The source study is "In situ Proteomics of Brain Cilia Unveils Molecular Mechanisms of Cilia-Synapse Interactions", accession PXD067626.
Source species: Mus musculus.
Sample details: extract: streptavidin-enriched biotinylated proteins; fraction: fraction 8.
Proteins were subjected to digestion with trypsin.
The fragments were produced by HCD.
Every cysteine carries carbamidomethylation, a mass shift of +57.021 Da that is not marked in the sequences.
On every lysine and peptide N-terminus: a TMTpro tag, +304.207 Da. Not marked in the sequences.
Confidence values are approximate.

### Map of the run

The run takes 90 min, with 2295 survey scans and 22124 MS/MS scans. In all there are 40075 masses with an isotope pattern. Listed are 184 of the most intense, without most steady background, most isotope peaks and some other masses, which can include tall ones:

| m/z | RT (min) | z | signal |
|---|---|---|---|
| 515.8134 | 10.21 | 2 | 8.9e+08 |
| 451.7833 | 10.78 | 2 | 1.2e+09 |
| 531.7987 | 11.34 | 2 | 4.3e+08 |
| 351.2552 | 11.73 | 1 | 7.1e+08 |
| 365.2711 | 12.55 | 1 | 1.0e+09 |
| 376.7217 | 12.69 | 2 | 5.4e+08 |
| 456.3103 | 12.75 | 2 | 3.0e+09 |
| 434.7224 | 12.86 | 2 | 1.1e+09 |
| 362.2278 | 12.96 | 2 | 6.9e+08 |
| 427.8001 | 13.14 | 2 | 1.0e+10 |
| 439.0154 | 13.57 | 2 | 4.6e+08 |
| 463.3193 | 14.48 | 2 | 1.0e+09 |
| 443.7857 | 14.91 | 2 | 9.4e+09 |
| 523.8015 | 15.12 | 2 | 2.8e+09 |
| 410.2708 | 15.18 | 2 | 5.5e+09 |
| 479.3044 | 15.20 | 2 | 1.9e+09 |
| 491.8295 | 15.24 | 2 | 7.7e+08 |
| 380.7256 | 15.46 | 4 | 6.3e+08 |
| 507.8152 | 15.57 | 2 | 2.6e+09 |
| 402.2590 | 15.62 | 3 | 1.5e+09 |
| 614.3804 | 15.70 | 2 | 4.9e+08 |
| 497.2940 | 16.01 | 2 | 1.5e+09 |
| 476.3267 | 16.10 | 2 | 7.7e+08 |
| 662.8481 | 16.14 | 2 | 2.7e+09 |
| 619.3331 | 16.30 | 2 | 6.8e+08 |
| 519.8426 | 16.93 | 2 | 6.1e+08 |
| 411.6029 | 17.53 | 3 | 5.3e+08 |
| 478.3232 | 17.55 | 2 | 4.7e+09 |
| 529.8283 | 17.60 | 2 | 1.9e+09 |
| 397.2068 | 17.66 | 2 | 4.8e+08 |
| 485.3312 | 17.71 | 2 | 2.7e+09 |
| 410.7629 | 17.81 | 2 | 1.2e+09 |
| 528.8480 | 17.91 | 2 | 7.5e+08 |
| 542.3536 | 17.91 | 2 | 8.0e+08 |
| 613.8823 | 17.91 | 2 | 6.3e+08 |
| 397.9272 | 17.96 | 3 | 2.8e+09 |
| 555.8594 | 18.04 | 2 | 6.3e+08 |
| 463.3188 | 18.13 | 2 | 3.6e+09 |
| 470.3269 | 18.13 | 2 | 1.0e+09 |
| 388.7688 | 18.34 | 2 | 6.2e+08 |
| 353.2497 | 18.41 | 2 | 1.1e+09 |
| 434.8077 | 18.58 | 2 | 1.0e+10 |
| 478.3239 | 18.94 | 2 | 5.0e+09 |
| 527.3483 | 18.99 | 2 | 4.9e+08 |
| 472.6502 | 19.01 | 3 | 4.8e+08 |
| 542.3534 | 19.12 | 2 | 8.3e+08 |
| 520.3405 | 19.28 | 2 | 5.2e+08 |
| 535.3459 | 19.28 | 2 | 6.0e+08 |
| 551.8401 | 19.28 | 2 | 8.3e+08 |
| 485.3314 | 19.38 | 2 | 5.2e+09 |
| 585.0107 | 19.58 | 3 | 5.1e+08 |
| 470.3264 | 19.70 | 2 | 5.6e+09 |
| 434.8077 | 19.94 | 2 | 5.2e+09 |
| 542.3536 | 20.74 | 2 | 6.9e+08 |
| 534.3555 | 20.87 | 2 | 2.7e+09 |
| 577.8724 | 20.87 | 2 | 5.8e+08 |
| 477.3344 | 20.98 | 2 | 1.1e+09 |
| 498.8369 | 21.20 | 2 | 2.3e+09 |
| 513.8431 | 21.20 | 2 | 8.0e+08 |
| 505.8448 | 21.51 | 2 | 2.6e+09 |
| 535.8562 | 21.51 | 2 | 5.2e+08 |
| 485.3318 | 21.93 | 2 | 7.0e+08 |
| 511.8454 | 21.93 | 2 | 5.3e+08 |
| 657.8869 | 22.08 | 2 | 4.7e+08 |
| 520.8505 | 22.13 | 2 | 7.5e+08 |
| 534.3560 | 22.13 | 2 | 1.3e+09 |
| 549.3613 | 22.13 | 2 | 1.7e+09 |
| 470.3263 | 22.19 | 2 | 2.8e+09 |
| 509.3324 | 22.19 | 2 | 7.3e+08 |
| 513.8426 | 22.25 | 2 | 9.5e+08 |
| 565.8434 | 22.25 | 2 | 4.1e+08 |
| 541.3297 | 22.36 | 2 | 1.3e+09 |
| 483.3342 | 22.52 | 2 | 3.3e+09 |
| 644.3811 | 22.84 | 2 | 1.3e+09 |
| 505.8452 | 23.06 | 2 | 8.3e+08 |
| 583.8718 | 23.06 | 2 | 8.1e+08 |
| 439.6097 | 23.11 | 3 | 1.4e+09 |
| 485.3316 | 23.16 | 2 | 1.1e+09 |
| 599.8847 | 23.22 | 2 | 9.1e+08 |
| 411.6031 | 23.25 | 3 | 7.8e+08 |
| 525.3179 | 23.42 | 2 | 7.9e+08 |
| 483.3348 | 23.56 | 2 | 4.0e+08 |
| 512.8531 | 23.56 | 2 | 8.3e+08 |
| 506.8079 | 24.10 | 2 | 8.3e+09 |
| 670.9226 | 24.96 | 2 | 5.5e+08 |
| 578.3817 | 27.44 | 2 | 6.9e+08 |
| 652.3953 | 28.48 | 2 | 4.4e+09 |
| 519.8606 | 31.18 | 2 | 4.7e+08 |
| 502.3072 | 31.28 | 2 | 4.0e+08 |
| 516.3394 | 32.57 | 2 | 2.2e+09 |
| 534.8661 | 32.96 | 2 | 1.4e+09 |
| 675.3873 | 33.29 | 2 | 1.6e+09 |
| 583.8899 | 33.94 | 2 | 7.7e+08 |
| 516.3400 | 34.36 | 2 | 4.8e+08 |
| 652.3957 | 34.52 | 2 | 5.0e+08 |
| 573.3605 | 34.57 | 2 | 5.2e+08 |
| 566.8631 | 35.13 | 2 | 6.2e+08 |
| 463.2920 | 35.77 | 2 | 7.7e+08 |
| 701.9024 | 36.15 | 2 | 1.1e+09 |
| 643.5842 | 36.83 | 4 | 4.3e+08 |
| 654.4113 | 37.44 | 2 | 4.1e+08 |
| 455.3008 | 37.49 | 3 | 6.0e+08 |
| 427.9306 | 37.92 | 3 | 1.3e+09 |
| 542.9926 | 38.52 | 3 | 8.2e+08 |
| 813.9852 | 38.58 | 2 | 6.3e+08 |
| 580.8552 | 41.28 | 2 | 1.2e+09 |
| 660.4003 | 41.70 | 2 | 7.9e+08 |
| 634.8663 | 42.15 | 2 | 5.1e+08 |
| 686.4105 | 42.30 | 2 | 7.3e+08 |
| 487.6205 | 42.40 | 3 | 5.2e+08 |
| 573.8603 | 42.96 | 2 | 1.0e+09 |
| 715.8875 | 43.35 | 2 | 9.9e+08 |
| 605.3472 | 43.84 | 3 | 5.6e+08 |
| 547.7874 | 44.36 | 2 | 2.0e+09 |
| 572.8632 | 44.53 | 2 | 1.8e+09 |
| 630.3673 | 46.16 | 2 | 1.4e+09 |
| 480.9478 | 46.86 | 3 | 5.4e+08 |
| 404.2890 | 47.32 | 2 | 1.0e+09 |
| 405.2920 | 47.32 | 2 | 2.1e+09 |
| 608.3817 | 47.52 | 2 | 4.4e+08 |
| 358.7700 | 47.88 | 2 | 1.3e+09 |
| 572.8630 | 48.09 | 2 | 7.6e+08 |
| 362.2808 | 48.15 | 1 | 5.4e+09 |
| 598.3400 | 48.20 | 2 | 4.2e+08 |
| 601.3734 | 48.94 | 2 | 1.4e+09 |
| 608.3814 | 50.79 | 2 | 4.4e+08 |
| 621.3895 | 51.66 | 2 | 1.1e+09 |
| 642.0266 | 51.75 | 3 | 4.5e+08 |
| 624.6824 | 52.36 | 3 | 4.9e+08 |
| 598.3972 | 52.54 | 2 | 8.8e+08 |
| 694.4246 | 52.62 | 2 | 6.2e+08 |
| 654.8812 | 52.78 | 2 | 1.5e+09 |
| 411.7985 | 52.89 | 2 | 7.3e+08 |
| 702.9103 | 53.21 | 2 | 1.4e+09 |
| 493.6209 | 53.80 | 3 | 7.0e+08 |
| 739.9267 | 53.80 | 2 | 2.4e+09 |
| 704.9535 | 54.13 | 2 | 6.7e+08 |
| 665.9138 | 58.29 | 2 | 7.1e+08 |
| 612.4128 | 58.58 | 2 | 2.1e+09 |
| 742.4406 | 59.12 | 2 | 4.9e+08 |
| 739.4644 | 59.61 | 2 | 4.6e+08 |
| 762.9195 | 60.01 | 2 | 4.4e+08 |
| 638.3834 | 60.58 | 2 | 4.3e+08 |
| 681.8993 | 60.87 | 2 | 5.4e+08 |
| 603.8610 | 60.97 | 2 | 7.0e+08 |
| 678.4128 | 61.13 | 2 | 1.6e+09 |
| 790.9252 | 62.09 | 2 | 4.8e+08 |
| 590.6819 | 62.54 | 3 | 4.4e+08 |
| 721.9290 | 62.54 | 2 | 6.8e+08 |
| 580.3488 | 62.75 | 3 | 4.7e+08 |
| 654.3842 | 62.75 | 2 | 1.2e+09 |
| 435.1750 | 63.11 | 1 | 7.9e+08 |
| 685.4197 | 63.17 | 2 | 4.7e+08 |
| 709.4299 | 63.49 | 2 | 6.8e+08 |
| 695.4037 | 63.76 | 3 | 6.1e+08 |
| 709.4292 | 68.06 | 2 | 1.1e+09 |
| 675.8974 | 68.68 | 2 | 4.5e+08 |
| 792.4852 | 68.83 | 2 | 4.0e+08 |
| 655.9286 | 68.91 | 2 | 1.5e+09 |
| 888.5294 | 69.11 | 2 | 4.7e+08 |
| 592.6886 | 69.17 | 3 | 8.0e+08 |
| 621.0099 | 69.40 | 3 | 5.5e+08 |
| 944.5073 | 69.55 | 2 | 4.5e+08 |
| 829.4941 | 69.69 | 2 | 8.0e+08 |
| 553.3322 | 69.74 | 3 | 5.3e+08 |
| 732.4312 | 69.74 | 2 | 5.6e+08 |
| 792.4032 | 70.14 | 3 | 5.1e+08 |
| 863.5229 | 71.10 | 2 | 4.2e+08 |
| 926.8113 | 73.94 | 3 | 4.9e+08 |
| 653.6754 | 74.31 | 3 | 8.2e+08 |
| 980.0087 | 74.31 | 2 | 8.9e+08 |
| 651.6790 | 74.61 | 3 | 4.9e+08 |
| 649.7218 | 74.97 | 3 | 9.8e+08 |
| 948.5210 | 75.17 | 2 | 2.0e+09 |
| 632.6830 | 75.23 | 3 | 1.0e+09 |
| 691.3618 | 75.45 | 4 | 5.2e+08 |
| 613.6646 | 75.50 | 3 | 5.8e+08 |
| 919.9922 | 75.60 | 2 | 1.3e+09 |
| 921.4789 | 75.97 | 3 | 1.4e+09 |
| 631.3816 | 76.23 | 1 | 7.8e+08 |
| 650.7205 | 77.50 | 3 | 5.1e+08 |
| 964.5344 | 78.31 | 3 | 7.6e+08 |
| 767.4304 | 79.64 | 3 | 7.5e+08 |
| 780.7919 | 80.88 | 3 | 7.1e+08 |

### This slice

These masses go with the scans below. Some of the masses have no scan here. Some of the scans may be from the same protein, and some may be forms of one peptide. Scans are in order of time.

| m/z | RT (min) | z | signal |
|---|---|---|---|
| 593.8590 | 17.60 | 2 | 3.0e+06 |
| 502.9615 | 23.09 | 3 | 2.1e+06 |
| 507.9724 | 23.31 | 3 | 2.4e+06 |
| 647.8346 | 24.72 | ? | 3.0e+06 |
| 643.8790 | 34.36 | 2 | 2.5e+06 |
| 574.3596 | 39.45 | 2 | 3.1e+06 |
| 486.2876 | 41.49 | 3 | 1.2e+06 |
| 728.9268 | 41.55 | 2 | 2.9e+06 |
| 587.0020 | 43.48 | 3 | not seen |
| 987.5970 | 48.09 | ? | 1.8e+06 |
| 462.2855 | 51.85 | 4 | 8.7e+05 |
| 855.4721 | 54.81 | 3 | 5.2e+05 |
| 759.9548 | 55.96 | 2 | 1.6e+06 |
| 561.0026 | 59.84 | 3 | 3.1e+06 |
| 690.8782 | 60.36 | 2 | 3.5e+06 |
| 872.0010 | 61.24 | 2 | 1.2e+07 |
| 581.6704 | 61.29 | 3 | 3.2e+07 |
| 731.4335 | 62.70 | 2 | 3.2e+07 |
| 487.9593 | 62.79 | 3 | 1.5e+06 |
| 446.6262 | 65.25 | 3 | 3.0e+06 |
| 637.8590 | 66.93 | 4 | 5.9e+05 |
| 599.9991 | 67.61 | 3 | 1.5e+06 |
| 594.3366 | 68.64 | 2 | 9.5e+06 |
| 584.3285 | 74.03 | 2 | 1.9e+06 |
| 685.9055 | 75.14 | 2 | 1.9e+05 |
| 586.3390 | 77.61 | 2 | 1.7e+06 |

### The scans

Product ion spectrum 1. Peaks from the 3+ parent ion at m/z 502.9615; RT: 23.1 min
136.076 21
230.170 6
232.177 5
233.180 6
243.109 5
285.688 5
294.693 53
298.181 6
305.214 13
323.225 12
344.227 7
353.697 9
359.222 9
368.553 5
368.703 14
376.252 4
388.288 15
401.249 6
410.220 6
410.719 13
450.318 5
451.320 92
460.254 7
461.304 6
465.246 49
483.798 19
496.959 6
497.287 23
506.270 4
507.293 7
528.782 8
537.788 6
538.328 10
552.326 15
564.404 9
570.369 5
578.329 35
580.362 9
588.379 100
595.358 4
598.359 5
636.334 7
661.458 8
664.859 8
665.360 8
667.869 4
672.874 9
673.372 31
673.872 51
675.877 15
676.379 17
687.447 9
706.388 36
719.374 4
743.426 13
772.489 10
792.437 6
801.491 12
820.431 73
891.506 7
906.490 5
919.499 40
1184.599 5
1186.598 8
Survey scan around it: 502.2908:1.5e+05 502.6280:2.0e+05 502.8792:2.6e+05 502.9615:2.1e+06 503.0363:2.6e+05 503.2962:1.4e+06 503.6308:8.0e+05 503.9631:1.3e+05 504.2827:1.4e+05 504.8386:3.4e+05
Likeliest peptide: CLQNVHK (prob. 99%)
From: Huntingtin (Htt, P42859)
Peak annotations:
243.109: int QN
294.693: y(2) 2+
305.214: intact tag
344.227: y(3) 2+
401.249: y(4) 2+
451.320: y(1)
465.246: b(1)
496.959: parent-H2O 3+
497.287: parent-NH3 3+
528.782: b(6) 2+
570.369: y(2)-H2O
578.329: b(2)
588.379: y(2)
687.447: y(3)
706.388: b(3)
792.437: a(4)
801.491: y(4)
820.431: b(4)
891.506: a(5)
919.499: b(5)

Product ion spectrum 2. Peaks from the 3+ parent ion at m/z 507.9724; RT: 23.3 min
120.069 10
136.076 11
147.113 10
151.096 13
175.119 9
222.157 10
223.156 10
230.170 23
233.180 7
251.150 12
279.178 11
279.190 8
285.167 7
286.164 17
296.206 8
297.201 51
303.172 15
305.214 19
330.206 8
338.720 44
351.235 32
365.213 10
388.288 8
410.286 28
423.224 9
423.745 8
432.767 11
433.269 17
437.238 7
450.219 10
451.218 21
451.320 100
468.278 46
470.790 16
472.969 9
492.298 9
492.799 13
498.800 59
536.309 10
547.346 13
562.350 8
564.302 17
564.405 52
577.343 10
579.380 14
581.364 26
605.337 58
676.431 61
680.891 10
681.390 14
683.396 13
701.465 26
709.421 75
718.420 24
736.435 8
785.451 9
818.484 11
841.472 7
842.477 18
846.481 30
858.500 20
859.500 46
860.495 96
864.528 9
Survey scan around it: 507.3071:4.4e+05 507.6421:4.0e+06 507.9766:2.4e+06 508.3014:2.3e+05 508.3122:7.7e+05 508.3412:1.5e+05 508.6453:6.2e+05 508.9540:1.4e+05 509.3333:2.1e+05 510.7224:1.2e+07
Likeliest peptide: YLQHPQK (prob. 98%)
From: Adhesion G-protein coupled receptor G1 (Adgrg1, Q8K209)
Peak annotations:
136.076: Y immonium
305.214: intact tag
330.206: y(3)-NH3 2+
338.720: y(3) 2+
423.745: b(4) 2+
451.320: y(1)
468.278: b(1)
562.350: y(2)-NH3
579.380: y(2)
581.364: b(2)
676.431: y(3)
709.421: b(3)
818.484: a(4)
846.481: b(4)

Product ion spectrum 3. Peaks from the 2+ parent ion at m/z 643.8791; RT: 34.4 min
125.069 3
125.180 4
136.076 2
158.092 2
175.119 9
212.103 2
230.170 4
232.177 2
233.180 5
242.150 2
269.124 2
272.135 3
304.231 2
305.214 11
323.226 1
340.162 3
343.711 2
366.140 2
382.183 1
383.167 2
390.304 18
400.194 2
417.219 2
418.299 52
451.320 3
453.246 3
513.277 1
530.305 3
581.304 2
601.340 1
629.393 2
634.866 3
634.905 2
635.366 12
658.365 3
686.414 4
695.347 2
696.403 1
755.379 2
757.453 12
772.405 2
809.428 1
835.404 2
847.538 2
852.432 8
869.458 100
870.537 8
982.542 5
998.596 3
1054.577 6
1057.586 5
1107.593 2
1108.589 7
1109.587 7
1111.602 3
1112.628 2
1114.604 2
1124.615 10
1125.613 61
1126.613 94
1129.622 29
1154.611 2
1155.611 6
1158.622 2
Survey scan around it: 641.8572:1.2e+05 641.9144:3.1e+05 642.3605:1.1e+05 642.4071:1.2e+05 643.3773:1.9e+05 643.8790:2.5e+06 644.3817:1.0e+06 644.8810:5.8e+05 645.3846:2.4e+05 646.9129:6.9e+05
Likeliest peptide: LPNGALQNR (prob. 99%)
From: Calmodulin-regulated spectrin-associated protein 2 (Camsap2, Q8C1B1)
Peak annotations:
158.092: y(1)-NH3
175.119: y(1)
212.103: int PN
242.150: int LQ
269.124: int PNG
272.135: y(2)-NH3
305.214: intact tag
340.162: int PNGA
390.304: a(1)
400.194: y(3)-NH3
417.219: y(3)
418.299: b(1)
453.246: int PNGAL
513.277: y(4)-NH3
530.305: y(4)
581.304: int PNGALQ
601.340: y(5)
629.393: b(3)
635.366: parent-NH3 2+
658.365: y(6)
686.414: b(4)
755.379: y(7)-NH3
757.453: b(5)
772.405: y(7)
852.432: y(8)-NH3
869.458: y(8)
870.537: b(6)
998.596: b(7)
1112.628: b(8)

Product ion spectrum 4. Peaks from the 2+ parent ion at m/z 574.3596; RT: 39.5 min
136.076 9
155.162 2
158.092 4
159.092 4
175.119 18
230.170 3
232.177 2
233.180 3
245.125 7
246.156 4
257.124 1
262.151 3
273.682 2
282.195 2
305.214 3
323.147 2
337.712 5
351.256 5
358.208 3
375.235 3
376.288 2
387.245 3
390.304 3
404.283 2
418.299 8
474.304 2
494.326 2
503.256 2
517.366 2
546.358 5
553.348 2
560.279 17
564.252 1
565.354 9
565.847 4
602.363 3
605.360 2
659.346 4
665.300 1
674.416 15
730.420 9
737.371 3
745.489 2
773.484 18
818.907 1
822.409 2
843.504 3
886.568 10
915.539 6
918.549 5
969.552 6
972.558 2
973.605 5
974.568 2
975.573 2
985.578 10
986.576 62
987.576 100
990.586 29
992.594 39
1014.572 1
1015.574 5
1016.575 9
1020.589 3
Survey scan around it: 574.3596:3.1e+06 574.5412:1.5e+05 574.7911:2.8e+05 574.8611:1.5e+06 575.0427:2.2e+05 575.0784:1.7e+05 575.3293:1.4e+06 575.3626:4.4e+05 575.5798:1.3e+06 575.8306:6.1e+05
Likeliest peptide: LQQVISR (prob. 99%)
From: Spectrin beta chain (Sptb, Q3UGX2)
Peak annotations:
158.092: y(1)-NH3
175.119: y(1)
245.125: y(2)-NH3
262.151: y(2)
305.214: intact tag
358.208: y(3)-NH3
375.235: y(3)
390.304: a(1)
418.299: b(1)
474.304: y(4)
546.358: b(2)
565.354: parent-H2O 2+
565.847: parent-NH3 2+
602.363: y(5)
674.416: b(3)
730.420: y(6)
745.489: a(4)
773.484: b(4)
886.568: b(5)
973.605: b(6)

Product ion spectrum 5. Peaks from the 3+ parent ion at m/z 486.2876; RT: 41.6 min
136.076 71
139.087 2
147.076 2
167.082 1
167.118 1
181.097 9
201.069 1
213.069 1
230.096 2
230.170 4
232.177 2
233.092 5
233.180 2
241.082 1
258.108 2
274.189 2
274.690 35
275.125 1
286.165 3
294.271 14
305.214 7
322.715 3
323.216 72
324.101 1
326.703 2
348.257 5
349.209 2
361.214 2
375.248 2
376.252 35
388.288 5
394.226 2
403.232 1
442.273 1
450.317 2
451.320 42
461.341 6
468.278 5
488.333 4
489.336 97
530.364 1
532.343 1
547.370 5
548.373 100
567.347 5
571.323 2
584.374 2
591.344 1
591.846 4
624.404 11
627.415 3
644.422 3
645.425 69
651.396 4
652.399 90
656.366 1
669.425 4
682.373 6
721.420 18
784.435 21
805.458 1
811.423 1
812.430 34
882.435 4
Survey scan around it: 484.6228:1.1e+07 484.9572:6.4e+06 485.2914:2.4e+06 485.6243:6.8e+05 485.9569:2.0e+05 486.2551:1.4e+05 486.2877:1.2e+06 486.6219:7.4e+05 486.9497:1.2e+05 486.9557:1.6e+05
Likeliest peptide: AIYCPPK (prob. 99%)
From: 26S proteasome non-ATPase regulatory subunit 11 (Psmd11, Q8BG32)
Peak annotations:
136.076: Y immonium
274.690: y(2) 2+
305.214: intact tag
323.216: y(3) 2+
324.101: int YC
348.257: a(1)
376.252: b(1)
403.232: y(4) 2+
451.320: y(1)
461.341: a(2)
489.336: b(2)
530.364: y(2)-H2O
548.373: y(2)
624.404: a(3)
627.415: y(3)-H2O
645.425: y(3)
652.399: b(3)
784.435: a(4)
805.458: y(4)
812.430: b(4)

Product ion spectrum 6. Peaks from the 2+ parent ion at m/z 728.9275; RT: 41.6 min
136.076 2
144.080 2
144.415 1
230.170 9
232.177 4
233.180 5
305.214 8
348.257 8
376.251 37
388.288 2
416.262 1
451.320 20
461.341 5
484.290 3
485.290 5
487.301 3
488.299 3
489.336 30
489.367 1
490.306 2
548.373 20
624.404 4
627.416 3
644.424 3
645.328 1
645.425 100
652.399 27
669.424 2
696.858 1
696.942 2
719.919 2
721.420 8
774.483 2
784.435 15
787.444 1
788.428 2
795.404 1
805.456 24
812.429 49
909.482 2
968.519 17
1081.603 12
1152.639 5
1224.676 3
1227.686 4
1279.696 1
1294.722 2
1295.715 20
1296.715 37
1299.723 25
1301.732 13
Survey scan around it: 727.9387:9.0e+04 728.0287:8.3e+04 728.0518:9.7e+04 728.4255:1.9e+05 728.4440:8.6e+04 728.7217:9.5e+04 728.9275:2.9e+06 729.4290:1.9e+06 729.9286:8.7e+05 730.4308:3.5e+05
The same neutral mass as scan 5, in a different charge state and at about the same time. Shared peaks include scan 5's b(1), b(2), b(3), b(4), y(1), y(2), y(3) and y(4).
Likeliest peptide: AIYCPPK (prob. 99%)
From: 26S proteasome non-ATPase regulatory subunit 11 (Psmd11, Q8BG32)
Peak annotations:
136.076: Y immonium
305.214: intact tag
348.257: a(1)
376.251: b(1)
451.320: y(1)
461.341: a(2)
489.336: b(2)
548.373: y(2)
624.404: a(3)
627.416: y(3)-H2O
645.425: y(3)
652.399: b(3)
719.919: parent-H2O 2+
784.435: a(4)
787.444: y(4)-H2O
788.428: y(4)-NH3
805.456: y(4)
812.429: b(4)
909.482: b(5)
968.519: y(5)
1081.603: y(6)

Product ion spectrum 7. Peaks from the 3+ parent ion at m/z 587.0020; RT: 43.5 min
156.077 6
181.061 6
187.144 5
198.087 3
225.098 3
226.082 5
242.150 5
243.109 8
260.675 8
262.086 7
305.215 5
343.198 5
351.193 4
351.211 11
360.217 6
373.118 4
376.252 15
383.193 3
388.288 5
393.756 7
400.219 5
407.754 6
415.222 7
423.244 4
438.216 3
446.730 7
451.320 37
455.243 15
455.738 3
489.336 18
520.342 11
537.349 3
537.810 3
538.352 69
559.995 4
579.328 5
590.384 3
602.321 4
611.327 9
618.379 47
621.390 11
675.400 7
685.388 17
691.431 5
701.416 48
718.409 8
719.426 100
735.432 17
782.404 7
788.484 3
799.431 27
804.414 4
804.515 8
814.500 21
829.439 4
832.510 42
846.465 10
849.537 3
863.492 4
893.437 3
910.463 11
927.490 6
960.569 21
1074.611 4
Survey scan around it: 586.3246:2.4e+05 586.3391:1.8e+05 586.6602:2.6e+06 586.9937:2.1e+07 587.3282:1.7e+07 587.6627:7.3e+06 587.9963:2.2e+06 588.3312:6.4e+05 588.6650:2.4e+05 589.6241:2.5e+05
Likeliest peptide: ALETIQNM(ox)SK (prob. 99%)
From: 26S proteasome non-ATPase regulatory subunit 11 (Psmd11, Q8BG32)
Peak annotations:
242.150: int IQ
243.109: int QN
260.675: y(2)-H2O 2+
262.086: int NM(ox)
305.215: intact tag
343.198: y(3) 2+
376.252: b(1)
400.219: y(4) 2+
451.320: y(1)
455.243: y(5)-H2O 2+
455.738: y(5)-NH3 2+
489.336: b(2)
520.342: y(2)-H2O
538.352: y(2)
590.384: a(3)
618.379: b(3)
621.390: y(3)-CH4SO
685.388: y(3)
691.431: a(4)
701.416: b(4)-H2O
719.426: b(4)
735.432: y(4)-CH4SO
782.404: y(4)-NH3
799.431: y(4)
804.515: a(5)
814.500: b(5)-H2O
832.510: b(5)
863.492: y(5)-CH4SO
910.463: y(5)-NH3
927.490: y(5)
960.569: b(6)
1074.611: b(7)

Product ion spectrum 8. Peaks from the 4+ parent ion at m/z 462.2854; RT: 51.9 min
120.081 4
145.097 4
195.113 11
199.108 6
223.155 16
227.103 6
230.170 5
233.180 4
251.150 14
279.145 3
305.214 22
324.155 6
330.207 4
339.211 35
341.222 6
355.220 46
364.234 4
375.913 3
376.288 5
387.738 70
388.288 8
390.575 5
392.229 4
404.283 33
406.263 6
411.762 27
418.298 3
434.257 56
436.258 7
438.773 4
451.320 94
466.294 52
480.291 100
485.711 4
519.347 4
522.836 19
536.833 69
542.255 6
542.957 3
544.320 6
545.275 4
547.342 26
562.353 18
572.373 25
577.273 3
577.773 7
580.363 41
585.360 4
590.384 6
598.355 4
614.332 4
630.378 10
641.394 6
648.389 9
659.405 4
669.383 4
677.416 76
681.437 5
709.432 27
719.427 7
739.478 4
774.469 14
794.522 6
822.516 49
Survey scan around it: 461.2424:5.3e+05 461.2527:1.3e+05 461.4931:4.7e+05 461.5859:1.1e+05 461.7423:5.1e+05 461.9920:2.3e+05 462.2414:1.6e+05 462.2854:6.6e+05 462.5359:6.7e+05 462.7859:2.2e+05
Likeliest peptide: VPAHLHLPPEK (prob. 99%)
From: Huntingtin (Htt, P42859)
Peak annotations:
195.113: int PP
199.108: int PE-CO
223.155: int HL-CO
227.103: int PE
251.150: int HL
305.214: intact tag
324.155: int PPE
330.207: y(3)-H2O 2+
339.211: y(3) 2+
355.220: b(4) 2+
364.234: int LHL
376.288: a(1)
387.738: y(4) 2+
390.575: b(8) 3+
404.283: b(1)
411.762: b(5) 2+
451.320: y(1)
480.291: b(6) 2+
536.833: b(7) 2+
562.353: y(2)-H2O
572.373: b(3)
580.363: y(2)
585.360: b(8) 2+
659.405: y(3)-H2O
669.383: int PAHLHL
677.416: y(3)
681.437: a(4)
709.432: b(4)
774.469: y(4)
794.522: a(5)
822.516: b(5)

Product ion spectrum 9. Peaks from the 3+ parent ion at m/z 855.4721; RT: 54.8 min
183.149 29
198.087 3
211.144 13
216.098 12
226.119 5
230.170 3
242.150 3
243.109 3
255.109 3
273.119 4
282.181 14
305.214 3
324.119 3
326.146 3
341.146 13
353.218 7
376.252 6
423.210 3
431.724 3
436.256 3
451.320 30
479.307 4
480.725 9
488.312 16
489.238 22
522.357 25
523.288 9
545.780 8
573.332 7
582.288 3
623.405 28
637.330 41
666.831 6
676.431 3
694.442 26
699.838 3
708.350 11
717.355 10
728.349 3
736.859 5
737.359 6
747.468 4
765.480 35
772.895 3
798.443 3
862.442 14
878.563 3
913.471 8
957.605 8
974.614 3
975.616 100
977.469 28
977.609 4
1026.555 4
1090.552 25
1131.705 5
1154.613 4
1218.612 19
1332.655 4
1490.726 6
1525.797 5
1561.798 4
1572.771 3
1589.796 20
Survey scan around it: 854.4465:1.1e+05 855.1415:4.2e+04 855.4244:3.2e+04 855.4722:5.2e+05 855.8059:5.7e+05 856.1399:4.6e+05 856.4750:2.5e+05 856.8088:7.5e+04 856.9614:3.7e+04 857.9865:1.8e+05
Likeliest peptide: AM(ox)NPQDLQNTGVPIAATAK (prob. 99%)
From: Rab3 GTPase-activating protein non-catalytic subunit (Rab3gap2, Q8BMG7)
Peak annotations:
183.149: int PI-CO
198.087: int NT-H2O
211.144: int PI
216.098: int NT
226.119: int PQ
242.150: int LQ
243.109: int QN
255.109: int NTG-H2O
273.119: int NTG
282.181: int PIA
305.214: intact tag
341.146: int PQD
353.218: int PIAA
376.252: b(1)
451.320: y(1)
479.307: y(7)-H2O 2+
488.312: y(7) 2+
522.357: y(2)
523.288: b(2)
573.332: b(3)-CH4SO
582.288: int PQDLQ
623.405: y(3)
637.330: b(3)
676.431: y(4)-H2O
694.442: y(4)
717.355: b(4)-NH3
747.468: y(5)-H2O
765.480: y(5)
798.443: b(5)-CH4SO
862.442: b(5)
878.563: y(6)
913.471: b(6)-CH4SO
957.605: y(7)-H2O
975.616: y(7)
977.469: b(6)
1026.555: b(7)-CH4SO
1090.552: b(7)
1131.705: y(9)
1154.613: b(8)-CH4SO
1218.612: b(8)
1332.655: b(9)
1490.726: b(11)
1525.797: b(12)-CH4SO
1561.798: a(12)
1572.771: b(12)-NH3
1589.796: b(12)

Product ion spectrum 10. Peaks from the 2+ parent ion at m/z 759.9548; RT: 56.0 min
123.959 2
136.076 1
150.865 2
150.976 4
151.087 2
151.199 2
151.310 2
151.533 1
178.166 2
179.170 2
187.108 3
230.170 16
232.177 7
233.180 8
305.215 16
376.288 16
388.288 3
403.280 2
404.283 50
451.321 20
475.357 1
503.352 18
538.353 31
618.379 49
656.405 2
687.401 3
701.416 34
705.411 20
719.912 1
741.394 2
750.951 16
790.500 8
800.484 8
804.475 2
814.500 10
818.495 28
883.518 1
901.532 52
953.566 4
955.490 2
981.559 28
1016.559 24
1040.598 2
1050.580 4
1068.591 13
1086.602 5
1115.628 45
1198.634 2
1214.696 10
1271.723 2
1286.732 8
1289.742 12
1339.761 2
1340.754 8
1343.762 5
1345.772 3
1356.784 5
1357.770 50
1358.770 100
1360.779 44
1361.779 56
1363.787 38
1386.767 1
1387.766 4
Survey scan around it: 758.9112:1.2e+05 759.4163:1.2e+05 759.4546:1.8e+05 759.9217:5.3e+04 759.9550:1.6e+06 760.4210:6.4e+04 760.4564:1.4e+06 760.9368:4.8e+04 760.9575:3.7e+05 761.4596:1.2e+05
Likeliest peptide: VVDSLYSK (prob. 99%)
From: 26S proteasome non-ATPase regulatory subunit 11 (Psmd11, Q8BG32)
Peak annotations:
136.076: Y immonium
305.215: intact tag
376.288: a(1)
404.283: b(1)
451.321: y(1)
475.357: a(2)
503.352: b(2)
538.353: y(2)
618.379: b(3)
687.401: b(4)-H2O
701.416: y(3)
705.411: b(4)
750.951: parent-H2O 2+
790.500: a(5)
800.484: b(5)-H2O
814.500: y(4)
818.495: b(5)
883.518: y(5)-H2O
901.532: y(5)
953.566: a(6)
981.559: b(6)
1016.559: y(6)
1040.598: a(7)
1050.580: b(7)-H2O
1068.591: b(7)
1115.628: y(7)

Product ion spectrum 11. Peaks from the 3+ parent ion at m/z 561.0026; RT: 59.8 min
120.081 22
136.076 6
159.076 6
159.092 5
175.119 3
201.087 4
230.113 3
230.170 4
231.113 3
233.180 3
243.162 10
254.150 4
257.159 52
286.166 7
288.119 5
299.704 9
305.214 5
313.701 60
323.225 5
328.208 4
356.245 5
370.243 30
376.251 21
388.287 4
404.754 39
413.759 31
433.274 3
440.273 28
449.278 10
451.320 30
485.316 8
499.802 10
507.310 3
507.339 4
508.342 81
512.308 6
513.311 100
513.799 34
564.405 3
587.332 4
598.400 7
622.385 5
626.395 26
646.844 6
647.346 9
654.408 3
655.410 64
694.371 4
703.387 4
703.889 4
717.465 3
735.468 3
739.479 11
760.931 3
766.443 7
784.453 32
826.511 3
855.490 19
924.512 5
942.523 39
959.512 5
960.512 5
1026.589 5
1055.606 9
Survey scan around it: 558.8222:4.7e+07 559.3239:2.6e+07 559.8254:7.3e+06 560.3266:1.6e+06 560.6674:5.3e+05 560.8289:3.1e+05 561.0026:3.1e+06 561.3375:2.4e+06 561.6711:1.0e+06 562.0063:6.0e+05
Likeliest peptide: AHILSAEFGK (prob. 99%)
From: Spectrin beta chain (Sptb, Q3UGX2)
Peak annotations:
120.081: F immonium
159.076: int SA
201.087: int AE
257.159: b(2) 2+
288.119: int SAE
305.214: intact tag
313.701: b(3) 2+
328.208: y(3) 2+
370.243: b(4) 2+
376.251: b(1)
404.754: b(5)-H2O 2+
413.759: b(5) 2+
440.273: b(6)-H2O 2+
449.278: b(6) 2+
451.320: y(1)
485.316: a(2)
508.342: y(2)
513.311: b(2)
513.799: b(7) 2+
587.332: b(8) 2+
598.400: a(3)
626.395: b(3)
655.410: y(3)
739.479: b(4)
766.443: y(4)-H2O
784.453: y(4)
826.511: b(5)
855.490: y(5)
924.512: y(6)-H2O
942.523: y(6)
1026.589: b(7)
1055.606: y(7)

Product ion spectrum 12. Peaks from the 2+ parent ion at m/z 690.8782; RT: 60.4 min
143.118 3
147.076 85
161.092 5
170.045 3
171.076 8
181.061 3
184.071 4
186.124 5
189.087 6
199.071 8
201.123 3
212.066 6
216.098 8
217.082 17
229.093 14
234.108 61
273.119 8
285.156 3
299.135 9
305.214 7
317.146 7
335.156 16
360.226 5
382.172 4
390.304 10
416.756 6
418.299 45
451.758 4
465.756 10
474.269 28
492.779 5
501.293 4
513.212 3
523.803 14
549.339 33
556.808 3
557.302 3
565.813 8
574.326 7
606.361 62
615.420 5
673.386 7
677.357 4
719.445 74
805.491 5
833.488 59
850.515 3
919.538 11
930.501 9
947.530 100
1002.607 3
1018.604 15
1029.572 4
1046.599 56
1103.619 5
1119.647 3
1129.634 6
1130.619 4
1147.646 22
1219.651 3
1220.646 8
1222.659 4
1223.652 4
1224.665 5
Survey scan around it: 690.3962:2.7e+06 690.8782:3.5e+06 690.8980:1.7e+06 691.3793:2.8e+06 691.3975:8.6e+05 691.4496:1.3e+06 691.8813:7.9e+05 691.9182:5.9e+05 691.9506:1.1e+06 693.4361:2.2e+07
Likeliest peptide: IMGLNNVTSQ (prob. 99%)
From: Rab3 GTPase-activating protein non-catalytic subunit (Rab3gap2, Q8BMG7)
Peak annotations:
147.076: y(1)
161.092: int TS-CO
171.076: int TS-H2O
189.087: int TS
201.123: int VT
216.098: y(2)-H2O
217.082: y(2)-NH3
229.093: int NN
234.108: y(2)
285.156: int GLN
305.214: intact tag
317.146: y(3)-H2O
335.156: y(3)
390.304: a(1)
418.299: b(1)
549.339: b(2)
606.361: b(3)
719.445: b(4)
805.491: a(5)
833.488: b(5)
919.538: a(6)
930.501: b(6)-NH3
947.530: b(6)
1018.604: a(7)
1029.572: b(7)-NH3
1046.599: b(7)
1119.647: a(8)
1129.634: b(8)-H2O
1130.619: b(8)-NH3
1147.646: b(8)

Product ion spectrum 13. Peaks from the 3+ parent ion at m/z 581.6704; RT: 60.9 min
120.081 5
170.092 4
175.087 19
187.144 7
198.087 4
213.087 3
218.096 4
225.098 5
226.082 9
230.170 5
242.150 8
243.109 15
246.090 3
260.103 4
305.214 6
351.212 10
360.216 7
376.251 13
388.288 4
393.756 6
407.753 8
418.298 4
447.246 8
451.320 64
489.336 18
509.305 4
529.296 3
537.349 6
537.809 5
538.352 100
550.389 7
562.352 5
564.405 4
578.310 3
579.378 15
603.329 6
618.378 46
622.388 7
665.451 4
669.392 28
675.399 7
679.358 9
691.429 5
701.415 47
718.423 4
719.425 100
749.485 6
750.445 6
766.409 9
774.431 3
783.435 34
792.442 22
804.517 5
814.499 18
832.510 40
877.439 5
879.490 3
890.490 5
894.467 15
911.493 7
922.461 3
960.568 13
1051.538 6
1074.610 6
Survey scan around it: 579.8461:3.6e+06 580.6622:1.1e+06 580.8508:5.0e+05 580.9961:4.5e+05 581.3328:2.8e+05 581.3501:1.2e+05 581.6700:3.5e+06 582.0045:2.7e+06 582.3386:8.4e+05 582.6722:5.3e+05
Against scan 7, the neutral mass is about 15.99 Da lighter. Shared peaks include scan 7's b(2), b(3), b(4), b(5), b(6), b(7), y(1) and y(2). Shifted by that mass: scan 7's y(3) to 669.392, y(4) to 783.435, y(5) to 911.493.
Likeliest peptide: ALETIQNMSK (prob. 99%)
From: 26S proteasome non-ATPase regulatory subunit 11 (Psmd11, Q8BG32)
Peak annotations:
218.096: int NM-CO
242.150: int IQ
243.109: int QN
246.090: int NM
305.214: intact tag
376.251: b(1)
447.246: y(5)-H2O 2+
451.320: y(1)
489.336: b(2)
538.352: y(2)
618.378: b(3)
669.392: y(3)
691.429: a(4)
701.415: b(4)-H2O
719.425: b(4)
766.409: y(4)-NH3
783.435: y(4)
804.517: a(5)
814.499: b(5)-H2O
832.510: b(5)
894.467: y(5)-NH3
911.493: y(5)
960.568: b(6)
1074.610: b(7)

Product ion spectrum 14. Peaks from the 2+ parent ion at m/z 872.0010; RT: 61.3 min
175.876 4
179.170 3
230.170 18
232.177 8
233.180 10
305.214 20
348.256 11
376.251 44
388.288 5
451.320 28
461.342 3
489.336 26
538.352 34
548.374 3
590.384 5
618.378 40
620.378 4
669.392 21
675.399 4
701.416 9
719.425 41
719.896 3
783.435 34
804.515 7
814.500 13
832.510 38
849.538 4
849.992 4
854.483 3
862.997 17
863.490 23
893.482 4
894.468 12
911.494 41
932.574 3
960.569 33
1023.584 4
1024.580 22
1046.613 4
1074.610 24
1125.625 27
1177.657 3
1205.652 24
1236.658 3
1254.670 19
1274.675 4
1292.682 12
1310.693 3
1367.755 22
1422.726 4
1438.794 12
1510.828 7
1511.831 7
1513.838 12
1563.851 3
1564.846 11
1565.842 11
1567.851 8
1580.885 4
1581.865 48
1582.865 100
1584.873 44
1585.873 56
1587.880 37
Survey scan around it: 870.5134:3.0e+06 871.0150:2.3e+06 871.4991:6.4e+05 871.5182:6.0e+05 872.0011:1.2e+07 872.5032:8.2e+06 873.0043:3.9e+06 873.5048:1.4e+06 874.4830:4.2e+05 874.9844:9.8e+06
The same neutral mass as scan 13, at another charge and at about the same time. Recurring here: that scan's b(5), b(6), b(7), y(1), y(2), y(3), y(4) and y(5).
Likeliest peptide: ALETIQNMSK (prob. 99%)
From: 26S proteasome non-ATPase regulatory subunit 11 (Psmd11, Q8BG32)
Peak annotations:
305.214: intact tag
348.256: a(1)
376.251: b(1)
451.320: y(1)
461.342: a(2)
489.336: b(2)
538.352: y(2)
590.384: a(3)
618.378: b(3)
669.392: y(3)
701.416: b(4)-H2O
719.425: b(4)
783.435: y(4)
804.515: a(5)
814.500: b(5)-H2O
832.510: b(5)
862.997: parent-H2O 2+
863.490: parent-NH3 2+
893.482: y(5)-H2O
894.468: y(5)-NH3
911.494: y(5)
932.574: a(6)
960.569: b(6)
1024.580: y(6)
1046.613: a(7)
1074.610: b(7)
1125.625: y(7)
1177.657: a(8)
1205.652: b(8)
1236.658: y(8)-H2O
1254.670: y(8)
1274.675: b(9)-H2O
1292.682: b(9)
1367.755: y(9)

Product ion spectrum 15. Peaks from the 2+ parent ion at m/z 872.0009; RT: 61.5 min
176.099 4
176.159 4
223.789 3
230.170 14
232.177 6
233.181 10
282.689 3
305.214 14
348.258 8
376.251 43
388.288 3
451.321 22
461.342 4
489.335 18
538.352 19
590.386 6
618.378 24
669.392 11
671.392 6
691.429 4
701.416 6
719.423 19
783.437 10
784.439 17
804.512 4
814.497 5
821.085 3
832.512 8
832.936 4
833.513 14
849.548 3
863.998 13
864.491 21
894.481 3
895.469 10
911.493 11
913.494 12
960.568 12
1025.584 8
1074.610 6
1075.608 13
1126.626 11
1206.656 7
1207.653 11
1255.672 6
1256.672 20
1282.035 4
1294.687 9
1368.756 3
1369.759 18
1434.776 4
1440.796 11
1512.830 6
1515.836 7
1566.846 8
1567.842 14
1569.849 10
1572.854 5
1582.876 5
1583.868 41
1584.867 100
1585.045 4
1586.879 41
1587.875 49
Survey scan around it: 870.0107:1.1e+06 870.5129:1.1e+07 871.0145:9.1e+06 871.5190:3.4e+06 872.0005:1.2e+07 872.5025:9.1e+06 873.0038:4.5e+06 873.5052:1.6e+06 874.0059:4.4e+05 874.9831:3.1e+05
Same precursor as scan 14 and at about the same time. The peaks in common include that scan's b(5), b(6), b(7), y(1), y(2), y(3), y(4) and y(5).
Likeliest peptide: ALETIQNMSK (prob. 99%)
From: 26S proteasome non-ATPase regulatory subunit 11 (Psmd11, Q8BG32)
Peak annotations:
305.214: intact tag
348.258: a(1)
376.251: b(1)
451.321: y(1)
461.342: a(2)
489.335: b(2)
538.352: y(2)
590.386: a(3)
618.378: b(3)
669.392: y(3)
691.429: a(4)
701.416: b(4)-H2O
719.423: b(4)
783.437: y(4)
804.512: a(5)
814.497: b(5)-H2O
832.512: b(5)
911.493: y(5)
960.568: b(6)
1074.610: b(7)

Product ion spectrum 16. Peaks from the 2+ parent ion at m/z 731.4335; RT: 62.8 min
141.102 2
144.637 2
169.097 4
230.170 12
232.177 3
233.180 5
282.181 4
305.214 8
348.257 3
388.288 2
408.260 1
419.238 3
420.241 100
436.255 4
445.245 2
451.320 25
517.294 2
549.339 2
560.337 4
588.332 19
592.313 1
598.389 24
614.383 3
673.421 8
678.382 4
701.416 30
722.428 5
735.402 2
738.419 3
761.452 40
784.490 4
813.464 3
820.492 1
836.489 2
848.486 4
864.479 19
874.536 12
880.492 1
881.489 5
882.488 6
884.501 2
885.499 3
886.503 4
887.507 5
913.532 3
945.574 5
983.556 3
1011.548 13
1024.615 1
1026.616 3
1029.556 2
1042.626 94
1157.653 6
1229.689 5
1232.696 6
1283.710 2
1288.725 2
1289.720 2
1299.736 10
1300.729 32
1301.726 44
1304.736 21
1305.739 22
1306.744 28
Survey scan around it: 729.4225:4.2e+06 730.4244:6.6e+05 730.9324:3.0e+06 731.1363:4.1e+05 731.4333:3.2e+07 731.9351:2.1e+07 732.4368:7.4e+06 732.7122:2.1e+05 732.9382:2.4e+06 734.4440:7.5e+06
Likeliest peptide: MIEGLYK (prob. 90%)
From: Calmodulin-regulated spectrin-associated protein 2 (Camsap2, Q8C1B1)
Peak annotations:
305.214: intact tag
408.260: a(1)
436.255: b(1)
451.320: y(1)
549.339: b(2)
614.383: y(2)
678.382: b(3)
722.428: parent-H2O 2+
735.402: b(4)
784.490: y(4)
820.492: a(5)
848.486: b(5)
913.532: y(5)
983.556: a(6)
1011.548: b(6)
1026.616: y(6)

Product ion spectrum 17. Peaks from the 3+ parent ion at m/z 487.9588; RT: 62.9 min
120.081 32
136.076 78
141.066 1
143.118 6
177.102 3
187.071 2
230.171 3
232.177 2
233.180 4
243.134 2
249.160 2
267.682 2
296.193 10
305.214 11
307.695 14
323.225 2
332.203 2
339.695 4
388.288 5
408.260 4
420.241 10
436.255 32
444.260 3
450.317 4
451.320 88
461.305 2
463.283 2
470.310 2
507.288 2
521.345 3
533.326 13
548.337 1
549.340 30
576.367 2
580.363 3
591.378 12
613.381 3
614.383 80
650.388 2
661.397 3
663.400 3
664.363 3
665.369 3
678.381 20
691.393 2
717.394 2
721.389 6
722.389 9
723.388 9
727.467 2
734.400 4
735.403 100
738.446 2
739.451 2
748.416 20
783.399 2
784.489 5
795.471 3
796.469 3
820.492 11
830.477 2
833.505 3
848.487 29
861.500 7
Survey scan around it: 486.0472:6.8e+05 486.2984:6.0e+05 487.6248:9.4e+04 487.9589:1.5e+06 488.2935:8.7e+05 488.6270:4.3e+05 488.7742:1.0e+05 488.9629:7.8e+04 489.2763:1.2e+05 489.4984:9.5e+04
Same neutral mass as scan 16, at another charge and at about the same time. The peaks in common include that scan's b(1), b(2), b(3), b(4), b(5), y(1), y(2) and y(4).
Likeliest peptide: MIEGLYK (prob. 99%)
From: Calmodulin-regulated spectrin-associated protein 2 (Camsap2, Q8C1B1)
Peak annotations:
136.076: Y immonium
187.071: int EG
243.134: int IE
305.214: intact tag
307.695: y(2) 2+
408.260: a(1)
436.255: b(1)
451.320: y(1)
521.345: a(2)
549.340: b(2)
614.383: y(2)
650.388: a(3)
678.381: b(3)
717.394: b(4)-H2O
727.467: y(3)
735.403: b(4)
784.489: y(4)
820.492: a(5)
830.477: b(5)-H2O
848.487: b(5)

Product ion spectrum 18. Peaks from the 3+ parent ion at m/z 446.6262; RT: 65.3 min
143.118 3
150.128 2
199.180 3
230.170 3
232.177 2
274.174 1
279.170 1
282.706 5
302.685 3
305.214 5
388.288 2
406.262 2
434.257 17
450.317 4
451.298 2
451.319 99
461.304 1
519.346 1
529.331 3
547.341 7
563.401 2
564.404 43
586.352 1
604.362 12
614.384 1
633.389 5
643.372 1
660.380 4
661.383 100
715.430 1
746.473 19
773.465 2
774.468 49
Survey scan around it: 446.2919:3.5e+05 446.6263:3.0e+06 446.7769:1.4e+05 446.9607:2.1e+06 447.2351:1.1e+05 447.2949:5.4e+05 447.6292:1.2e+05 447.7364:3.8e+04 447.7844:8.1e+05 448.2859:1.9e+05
Likeliest peptide: ELGGLLK (prob. 50%) or ELGGILK (prob. 50%)
The I/L forms fit the peaks equally well.
From: 26S proteasome non-ATPase regulatory subunit 11 (Psmd11, Q8BG32) (or a close relative)
Peak annotations (first sequence):
282.706: y(2) 2+
305.214: intact tag
406.262: a(1)
434.257: b(1)
451.319: y(1)
519.346: a(2)
529.331: b(2)-H2O
547.341: b(2)
564.404: y(2)
586.352: b(3)-H2O
604.362: b(3)
633.389: a(4)
643.372: b(4)-H2O
661.383: b(4)
746.473: a(5)
774.468: b(5)

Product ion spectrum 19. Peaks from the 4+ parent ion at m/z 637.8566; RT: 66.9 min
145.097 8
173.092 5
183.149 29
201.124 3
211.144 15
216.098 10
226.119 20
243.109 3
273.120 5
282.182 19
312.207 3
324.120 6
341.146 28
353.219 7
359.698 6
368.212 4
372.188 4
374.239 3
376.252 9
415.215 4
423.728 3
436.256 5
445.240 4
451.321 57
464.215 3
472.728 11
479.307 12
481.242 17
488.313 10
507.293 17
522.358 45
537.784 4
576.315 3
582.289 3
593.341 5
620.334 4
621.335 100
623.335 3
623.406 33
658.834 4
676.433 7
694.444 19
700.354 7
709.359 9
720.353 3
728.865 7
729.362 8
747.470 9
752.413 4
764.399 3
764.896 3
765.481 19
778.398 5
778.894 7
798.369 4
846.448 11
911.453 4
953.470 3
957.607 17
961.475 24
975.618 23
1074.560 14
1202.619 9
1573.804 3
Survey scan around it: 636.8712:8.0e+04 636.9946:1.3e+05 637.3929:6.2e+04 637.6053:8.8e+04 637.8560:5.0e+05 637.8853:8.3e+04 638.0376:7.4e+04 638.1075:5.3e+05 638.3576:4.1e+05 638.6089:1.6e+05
Relative to scan 9, the neutral mass is about 16.00 Da lighter. Recurring here: scan 9's b(1), y(1), y(2), y(3), y(4), y(5), y(7) and y(7) 2+. Moved by the same mass: that scan's b(2) to 507.293, b(3) to 621.335, b(5) to 846.448, b(6) to 961.475, b(7) to 1074.560.
Likeliest peptide: AMNPQDLQNTGVPIAATAK (prob. 99%)
From: Rab3 GTPase-activating protein non-catalytic subunit (Rab3gap2, Q8BMG7)
Peak annotations:
145.097: int AT-CO
173.092: int AT
183.149: int PI-CO
211.144: int PI
216.098: int NT
226.119: int PQ
243.109: int QN
273.120: int NTG
282.182: int PIA
312.207: y(3) 2+
341.146: int PQD
353.219: int PIAA
372.188: int NTGV
374.239: y(5)-H2O 2+
376.252: b(1)
451.321: y(1)
479.307: y(7)-H2O 2+
488.313: y(7) 2+
507.293: b(2)
522.358: y(2)
582.289: int PQDLQ
593.341: a(3)
621.335: b(3)
623.406: y(3)
676.433: y(4)-H2O
694.444: y(4)
747.470: y(5)-H2O
765.481: y(5)
846.448: b(5)
957.607: y(7)-H2O
961.475: b(6)
975.618: y(7)
1074.560: b(7)
1202.619: b(8)
1573.804: b(12)

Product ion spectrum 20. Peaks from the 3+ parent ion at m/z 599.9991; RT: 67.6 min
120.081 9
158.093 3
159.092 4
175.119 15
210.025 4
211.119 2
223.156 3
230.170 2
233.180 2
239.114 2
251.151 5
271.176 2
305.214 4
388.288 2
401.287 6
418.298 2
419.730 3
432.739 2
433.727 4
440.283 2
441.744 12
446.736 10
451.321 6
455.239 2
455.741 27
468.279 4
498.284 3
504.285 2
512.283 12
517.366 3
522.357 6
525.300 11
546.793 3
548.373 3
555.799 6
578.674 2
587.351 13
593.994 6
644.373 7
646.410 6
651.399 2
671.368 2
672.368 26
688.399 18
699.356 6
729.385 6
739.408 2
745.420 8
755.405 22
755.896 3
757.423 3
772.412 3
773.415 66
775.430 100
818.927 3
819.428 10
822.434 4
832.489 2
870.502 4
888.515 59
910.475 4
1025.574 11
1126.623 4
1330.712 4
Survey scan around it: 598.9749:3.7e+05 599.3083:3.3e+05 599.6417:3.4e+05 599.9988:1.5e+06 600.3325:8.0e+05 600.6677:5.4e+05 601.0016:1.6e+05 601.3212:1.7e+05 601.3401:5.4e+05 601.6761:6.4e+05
Likeliest peptide: YGFTHLSTGELLR (prob. 99%)
From: Adenylate kinase isoenzyme 5 (Ak5, Q920P5)
Peak annotations:
120.081: F immonium
158.093: y(1)-NH3
175.119: y(1)
211.119: int TH-CO
223.156: int HL-CO
239.114: int TH
251.151: int HL
271.176: y(2)-NH3
305.214: intact tag
401.287: y(3)
440.283: a(1)
446.736: b(5)-H2O 2+
455.741: b(5) 2+
468.279: b(1)
504.285: y(9)-H2O 2+
512.283: b(6) 2+
525.300: b(2)
546.793: b(7)-H2O 2+
555.799: b(7) 2+
587.351: y(5)
593.994: parent-H2O 3+
644.373: a(3)
671.368: y(6)-NH3
672.368: b(3)
688.399: y(6)
699.356: b(10) 2+
745.420: a(4)
755.405: b(4)-H2O
755.896: b(11) 2+
757.423: y(7)-H2O
773.415: b(4)
775.430: y(7)
870.502: y(8)-H2O
888.515: y(8)
910.475: b(5)
1025.574: y(9)
1126.623: y(10)
1330.712: y(12)

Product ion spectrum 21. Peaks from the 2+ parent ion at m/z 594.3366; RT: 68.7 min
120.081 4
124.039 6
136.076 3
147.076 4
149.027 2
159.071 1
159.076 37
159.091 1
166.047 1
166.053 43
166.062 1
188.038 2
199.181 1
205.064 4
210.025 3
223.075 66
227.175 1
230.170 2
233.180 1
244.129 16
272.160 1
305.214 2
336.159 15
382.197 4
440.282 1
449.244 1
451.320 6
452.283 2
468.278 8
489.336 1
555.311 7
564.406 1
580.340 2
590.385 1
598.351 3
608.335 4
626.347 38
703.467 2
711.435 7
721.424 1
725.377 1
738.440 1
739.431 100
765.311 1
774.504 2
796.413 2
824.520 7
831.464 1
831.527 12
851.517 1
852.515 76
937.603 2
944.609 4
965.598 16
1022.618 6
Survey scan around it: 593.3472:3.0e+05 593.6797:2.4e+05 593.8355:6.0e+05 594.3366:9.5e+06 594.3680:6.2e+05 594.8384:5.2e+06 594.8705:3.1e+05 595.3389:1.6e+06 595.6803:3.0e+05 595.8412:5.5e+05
Likeliest peptide: YSALIIGM(ox) (prob. 99%)
From: ATP synthase F(0) complex subunit e, mitochondrial (Atp5me, Q06185)
Peak annotations:
136.076: Y immonium
159.076: y(2)-CH4SO
166.053: y(1)
199.181: int LI-CO
205.064: y(2)-H2O
223.075: y(2)
227.175: int LI
272.160: y(3)-CH4SO
305.214: intact tag
336.159: y(3)
440.282: a(1)
449.244: y(4)
468.278: b(1)
555.311: b(2)
598.351: a(3)
608.335: b(3)-H2O
626.347: b(3)
711.435: a(4)
721.424: b(4)-H2O
739.431: b(4)
824.520: a(5)
852.515: b(5)
937.603: a(6)
965.598: b(6)
1022.618: b(7)

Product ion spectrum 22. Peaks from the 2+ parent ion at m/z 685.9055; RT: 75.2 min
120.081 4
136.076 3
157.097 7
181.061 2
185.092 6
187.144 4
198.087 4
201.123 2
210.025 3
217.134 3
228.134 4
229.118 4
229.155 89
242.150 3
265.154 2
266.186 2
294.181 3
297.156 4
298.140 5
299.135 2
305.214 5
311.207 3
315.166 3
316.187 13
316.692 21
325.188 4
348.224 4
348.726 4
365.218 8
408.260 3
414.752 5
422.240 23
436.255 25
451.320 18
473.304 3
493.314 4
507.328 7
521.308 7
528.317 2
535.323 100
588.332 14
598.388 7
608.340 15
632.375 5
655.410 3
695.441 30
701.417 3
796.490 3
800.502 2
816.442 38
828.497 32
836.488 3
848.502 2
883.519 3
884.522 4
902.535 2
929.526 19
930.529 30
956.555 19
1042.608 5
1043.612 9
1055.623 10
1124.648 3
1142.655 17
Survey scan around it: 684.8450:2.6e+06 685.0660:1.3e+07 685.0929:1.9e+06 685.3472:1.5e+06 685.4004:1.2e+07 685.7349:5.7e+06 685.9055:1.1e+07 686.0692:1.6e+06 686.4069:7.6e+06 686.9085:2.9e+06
Likeliest peptide: MVPPVQVSPL (prob. 99%)
From: ATP synthase F(0) complex subunit e, mitochondrial (Atp5me, Q06185)
Peak annotations:
157.097: int SP-CO
185.092: int SP
228.134: int VQ
229.155: y(2)
294.181: int VPP
297.156: int QVS-H2O
305.214: intact tag
315.166: int QVS
316.187: y(3)
325.188: int PVQ
408.260: a(1)
422.240: int PPVQ
436.255: b(1)
507.328: a(2)
521.308: int PPVQV
535.323: b(2)
608.340: int PPVQVS
632.375: b(3)
800.502: a(5)
828.497: b(5)
836.488: y(8)
956.555: b(6)
1055.623: b(7)
1124.648: b(8)-H2O
1142.655: b(8)

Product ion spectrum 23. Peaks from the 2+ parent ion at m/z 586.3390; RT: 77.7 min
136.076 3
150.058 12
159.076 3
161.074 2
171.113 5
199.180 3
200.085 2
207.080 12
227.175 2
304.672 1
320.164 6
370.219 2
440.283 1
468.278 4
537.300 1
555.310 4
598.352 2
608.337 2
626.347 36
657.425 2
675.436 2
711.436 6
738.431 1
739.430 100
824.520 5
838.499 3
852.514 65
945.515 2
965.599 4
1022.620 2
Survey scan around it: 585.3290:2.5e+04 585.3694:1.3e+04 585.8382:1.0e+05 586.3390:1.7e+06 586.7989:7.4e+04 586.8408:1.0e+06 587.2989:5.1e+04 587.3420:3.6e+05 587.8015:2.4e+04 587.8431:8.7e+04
Compared with scan 21, the neutral mass is about 16.00 Da lighter. Shared peaks include scan 21's b(1), b(2), b(3), b(4), b(5), b(6) and b(7). Shifted by that mass: that scan's y(1) to 150.058, y(2) to 207.080, y(3) to 320.164.
Likeliest peptide: YSALIIGM (prob. 99%)
From: ATP synthase F(0) complex subunit e, mitochondrial (Atp5me, Q06185)
Peak annotations:
136.076: Y immonium
150.058: y(1)
159.076: int SA
171.113: int IG
199.180: int LI-CO
207.080: y(2)
227.175: int LI
320.164: y(3)
440.283: a(1)
468.278: b(1)
537.300: b(2)-H2O
555.310: b(2)
598.352: a(3)
608.337: b(3)-H2O
626.347: b(3)
711.436: a(4)
739.430: b(4)
824.520: a(5)
852.514: b(5)
965.599: b(6)
1022.620: b(7)

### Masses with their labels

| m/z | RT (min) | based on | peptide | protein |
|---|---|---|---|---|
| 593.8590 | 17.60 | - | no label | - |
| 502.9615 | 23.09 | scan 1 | CLQNVHK | Htt |
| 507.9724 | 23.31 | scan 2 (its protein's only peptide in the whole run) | YLQHPQK | Adgrg1 (rests on one peptide) |
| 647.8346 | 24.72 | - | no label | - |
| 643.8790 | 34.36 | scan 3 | LPNGALQNR | Camsap2 |
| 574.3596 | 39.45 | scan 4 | LQQVISR | Sptb |
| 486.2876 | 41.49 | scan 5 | AIYCPPK | Psmd11 |
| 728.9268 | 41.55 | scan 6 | AIYCPPK | Psmd11 |
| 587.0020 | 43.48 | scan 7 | ALETIQNM(ox)SK | Psmd11 |
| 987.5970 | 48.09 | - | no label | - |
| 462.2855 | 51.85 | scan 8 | VPAHLHLPPEK | Htt |
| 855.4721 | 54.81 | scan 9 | AM(ox)NPQDLQNTGVPIAATAK | Rab3gap2 |
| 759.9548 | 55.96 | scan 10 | VVDSLYSK | Psmd11 |
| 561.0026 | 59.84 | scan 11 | AHILSAEFGK | Sptb |
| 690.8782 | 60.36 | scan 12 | IMGLNNVTSQ | Rab3gap2 |
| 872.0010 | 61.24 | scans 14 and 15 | ALETIQNMSK | Psmd11 |
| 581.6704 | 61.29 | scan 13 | ALETIQNMSK | Psmd11 |
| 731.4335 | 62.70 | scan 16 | MIEGLYK | Camsap2 |
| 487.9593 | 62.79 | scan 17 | MIEGLYK | Camsap2 |
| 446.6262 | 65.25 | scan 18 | ELGGLLK (I or L uncertain) | Psmd11 (or a close relative) |
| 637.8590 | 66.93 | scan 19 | AMNPQDLQNTGVPIAATAK | Rab3gap2 |
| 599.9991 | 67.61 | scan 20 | YGFTHLSTGELLR | Ak5 |
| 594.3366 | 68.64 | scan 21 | YSALIIGM(ox) | Atp5me |
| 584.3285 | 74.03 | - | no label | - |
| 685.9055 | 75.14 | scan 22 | MVPPVQVSPL | Atp5me |
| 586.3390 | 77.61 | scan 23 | YSALIIGM | Atp5me |

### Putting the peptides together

- Scans 1 and 8: 2 peptides of Huntingtin (Htt, P42859). These scans cover residues 2214-2224 and 3109-3115 of its 3119 residues.
- Scans 3, 16 and 17: 2 peptides of Calmodulin-regulated spectrin-associated protein 2 (Camsap2, Q8C1B1). These scans cover residues 504-512 and 1409-1415 of its 1461 residues.
- Scans 4 and 11: 2 peptides of Spectrin beta chain (Sptb, Q3UGX2). These scans cover residues 549-558 and 1984-1990 of its 2329 residues.
- Scans 5, 6, 7, 10, 13, 14, 15 and 18: 4 peptides of 26S proteasome non-ATPase regulatory subunit 11 (Psmd11, Q8BG32). These scans cover residues 65-71, 199-205 and 400-417 of its 422 residues. 1 of the peptides could also come from a close relative.
- Scans 9, 12 and 19: 2 peptides of Rab3 GTPase-activating protein non-catalytic subunit (Rab3gap2, Q8BMG7). These scans cover residues 502-511 and 1316-1334 of its 1366 residues.
- Scans 21, 22 and 23: 2 peptides of ATP synthase F(0) complex subunit e, mitochondrial (Atp5me, Q06185). These scans cover residues 1-10 and 16-23 of its 71 residues.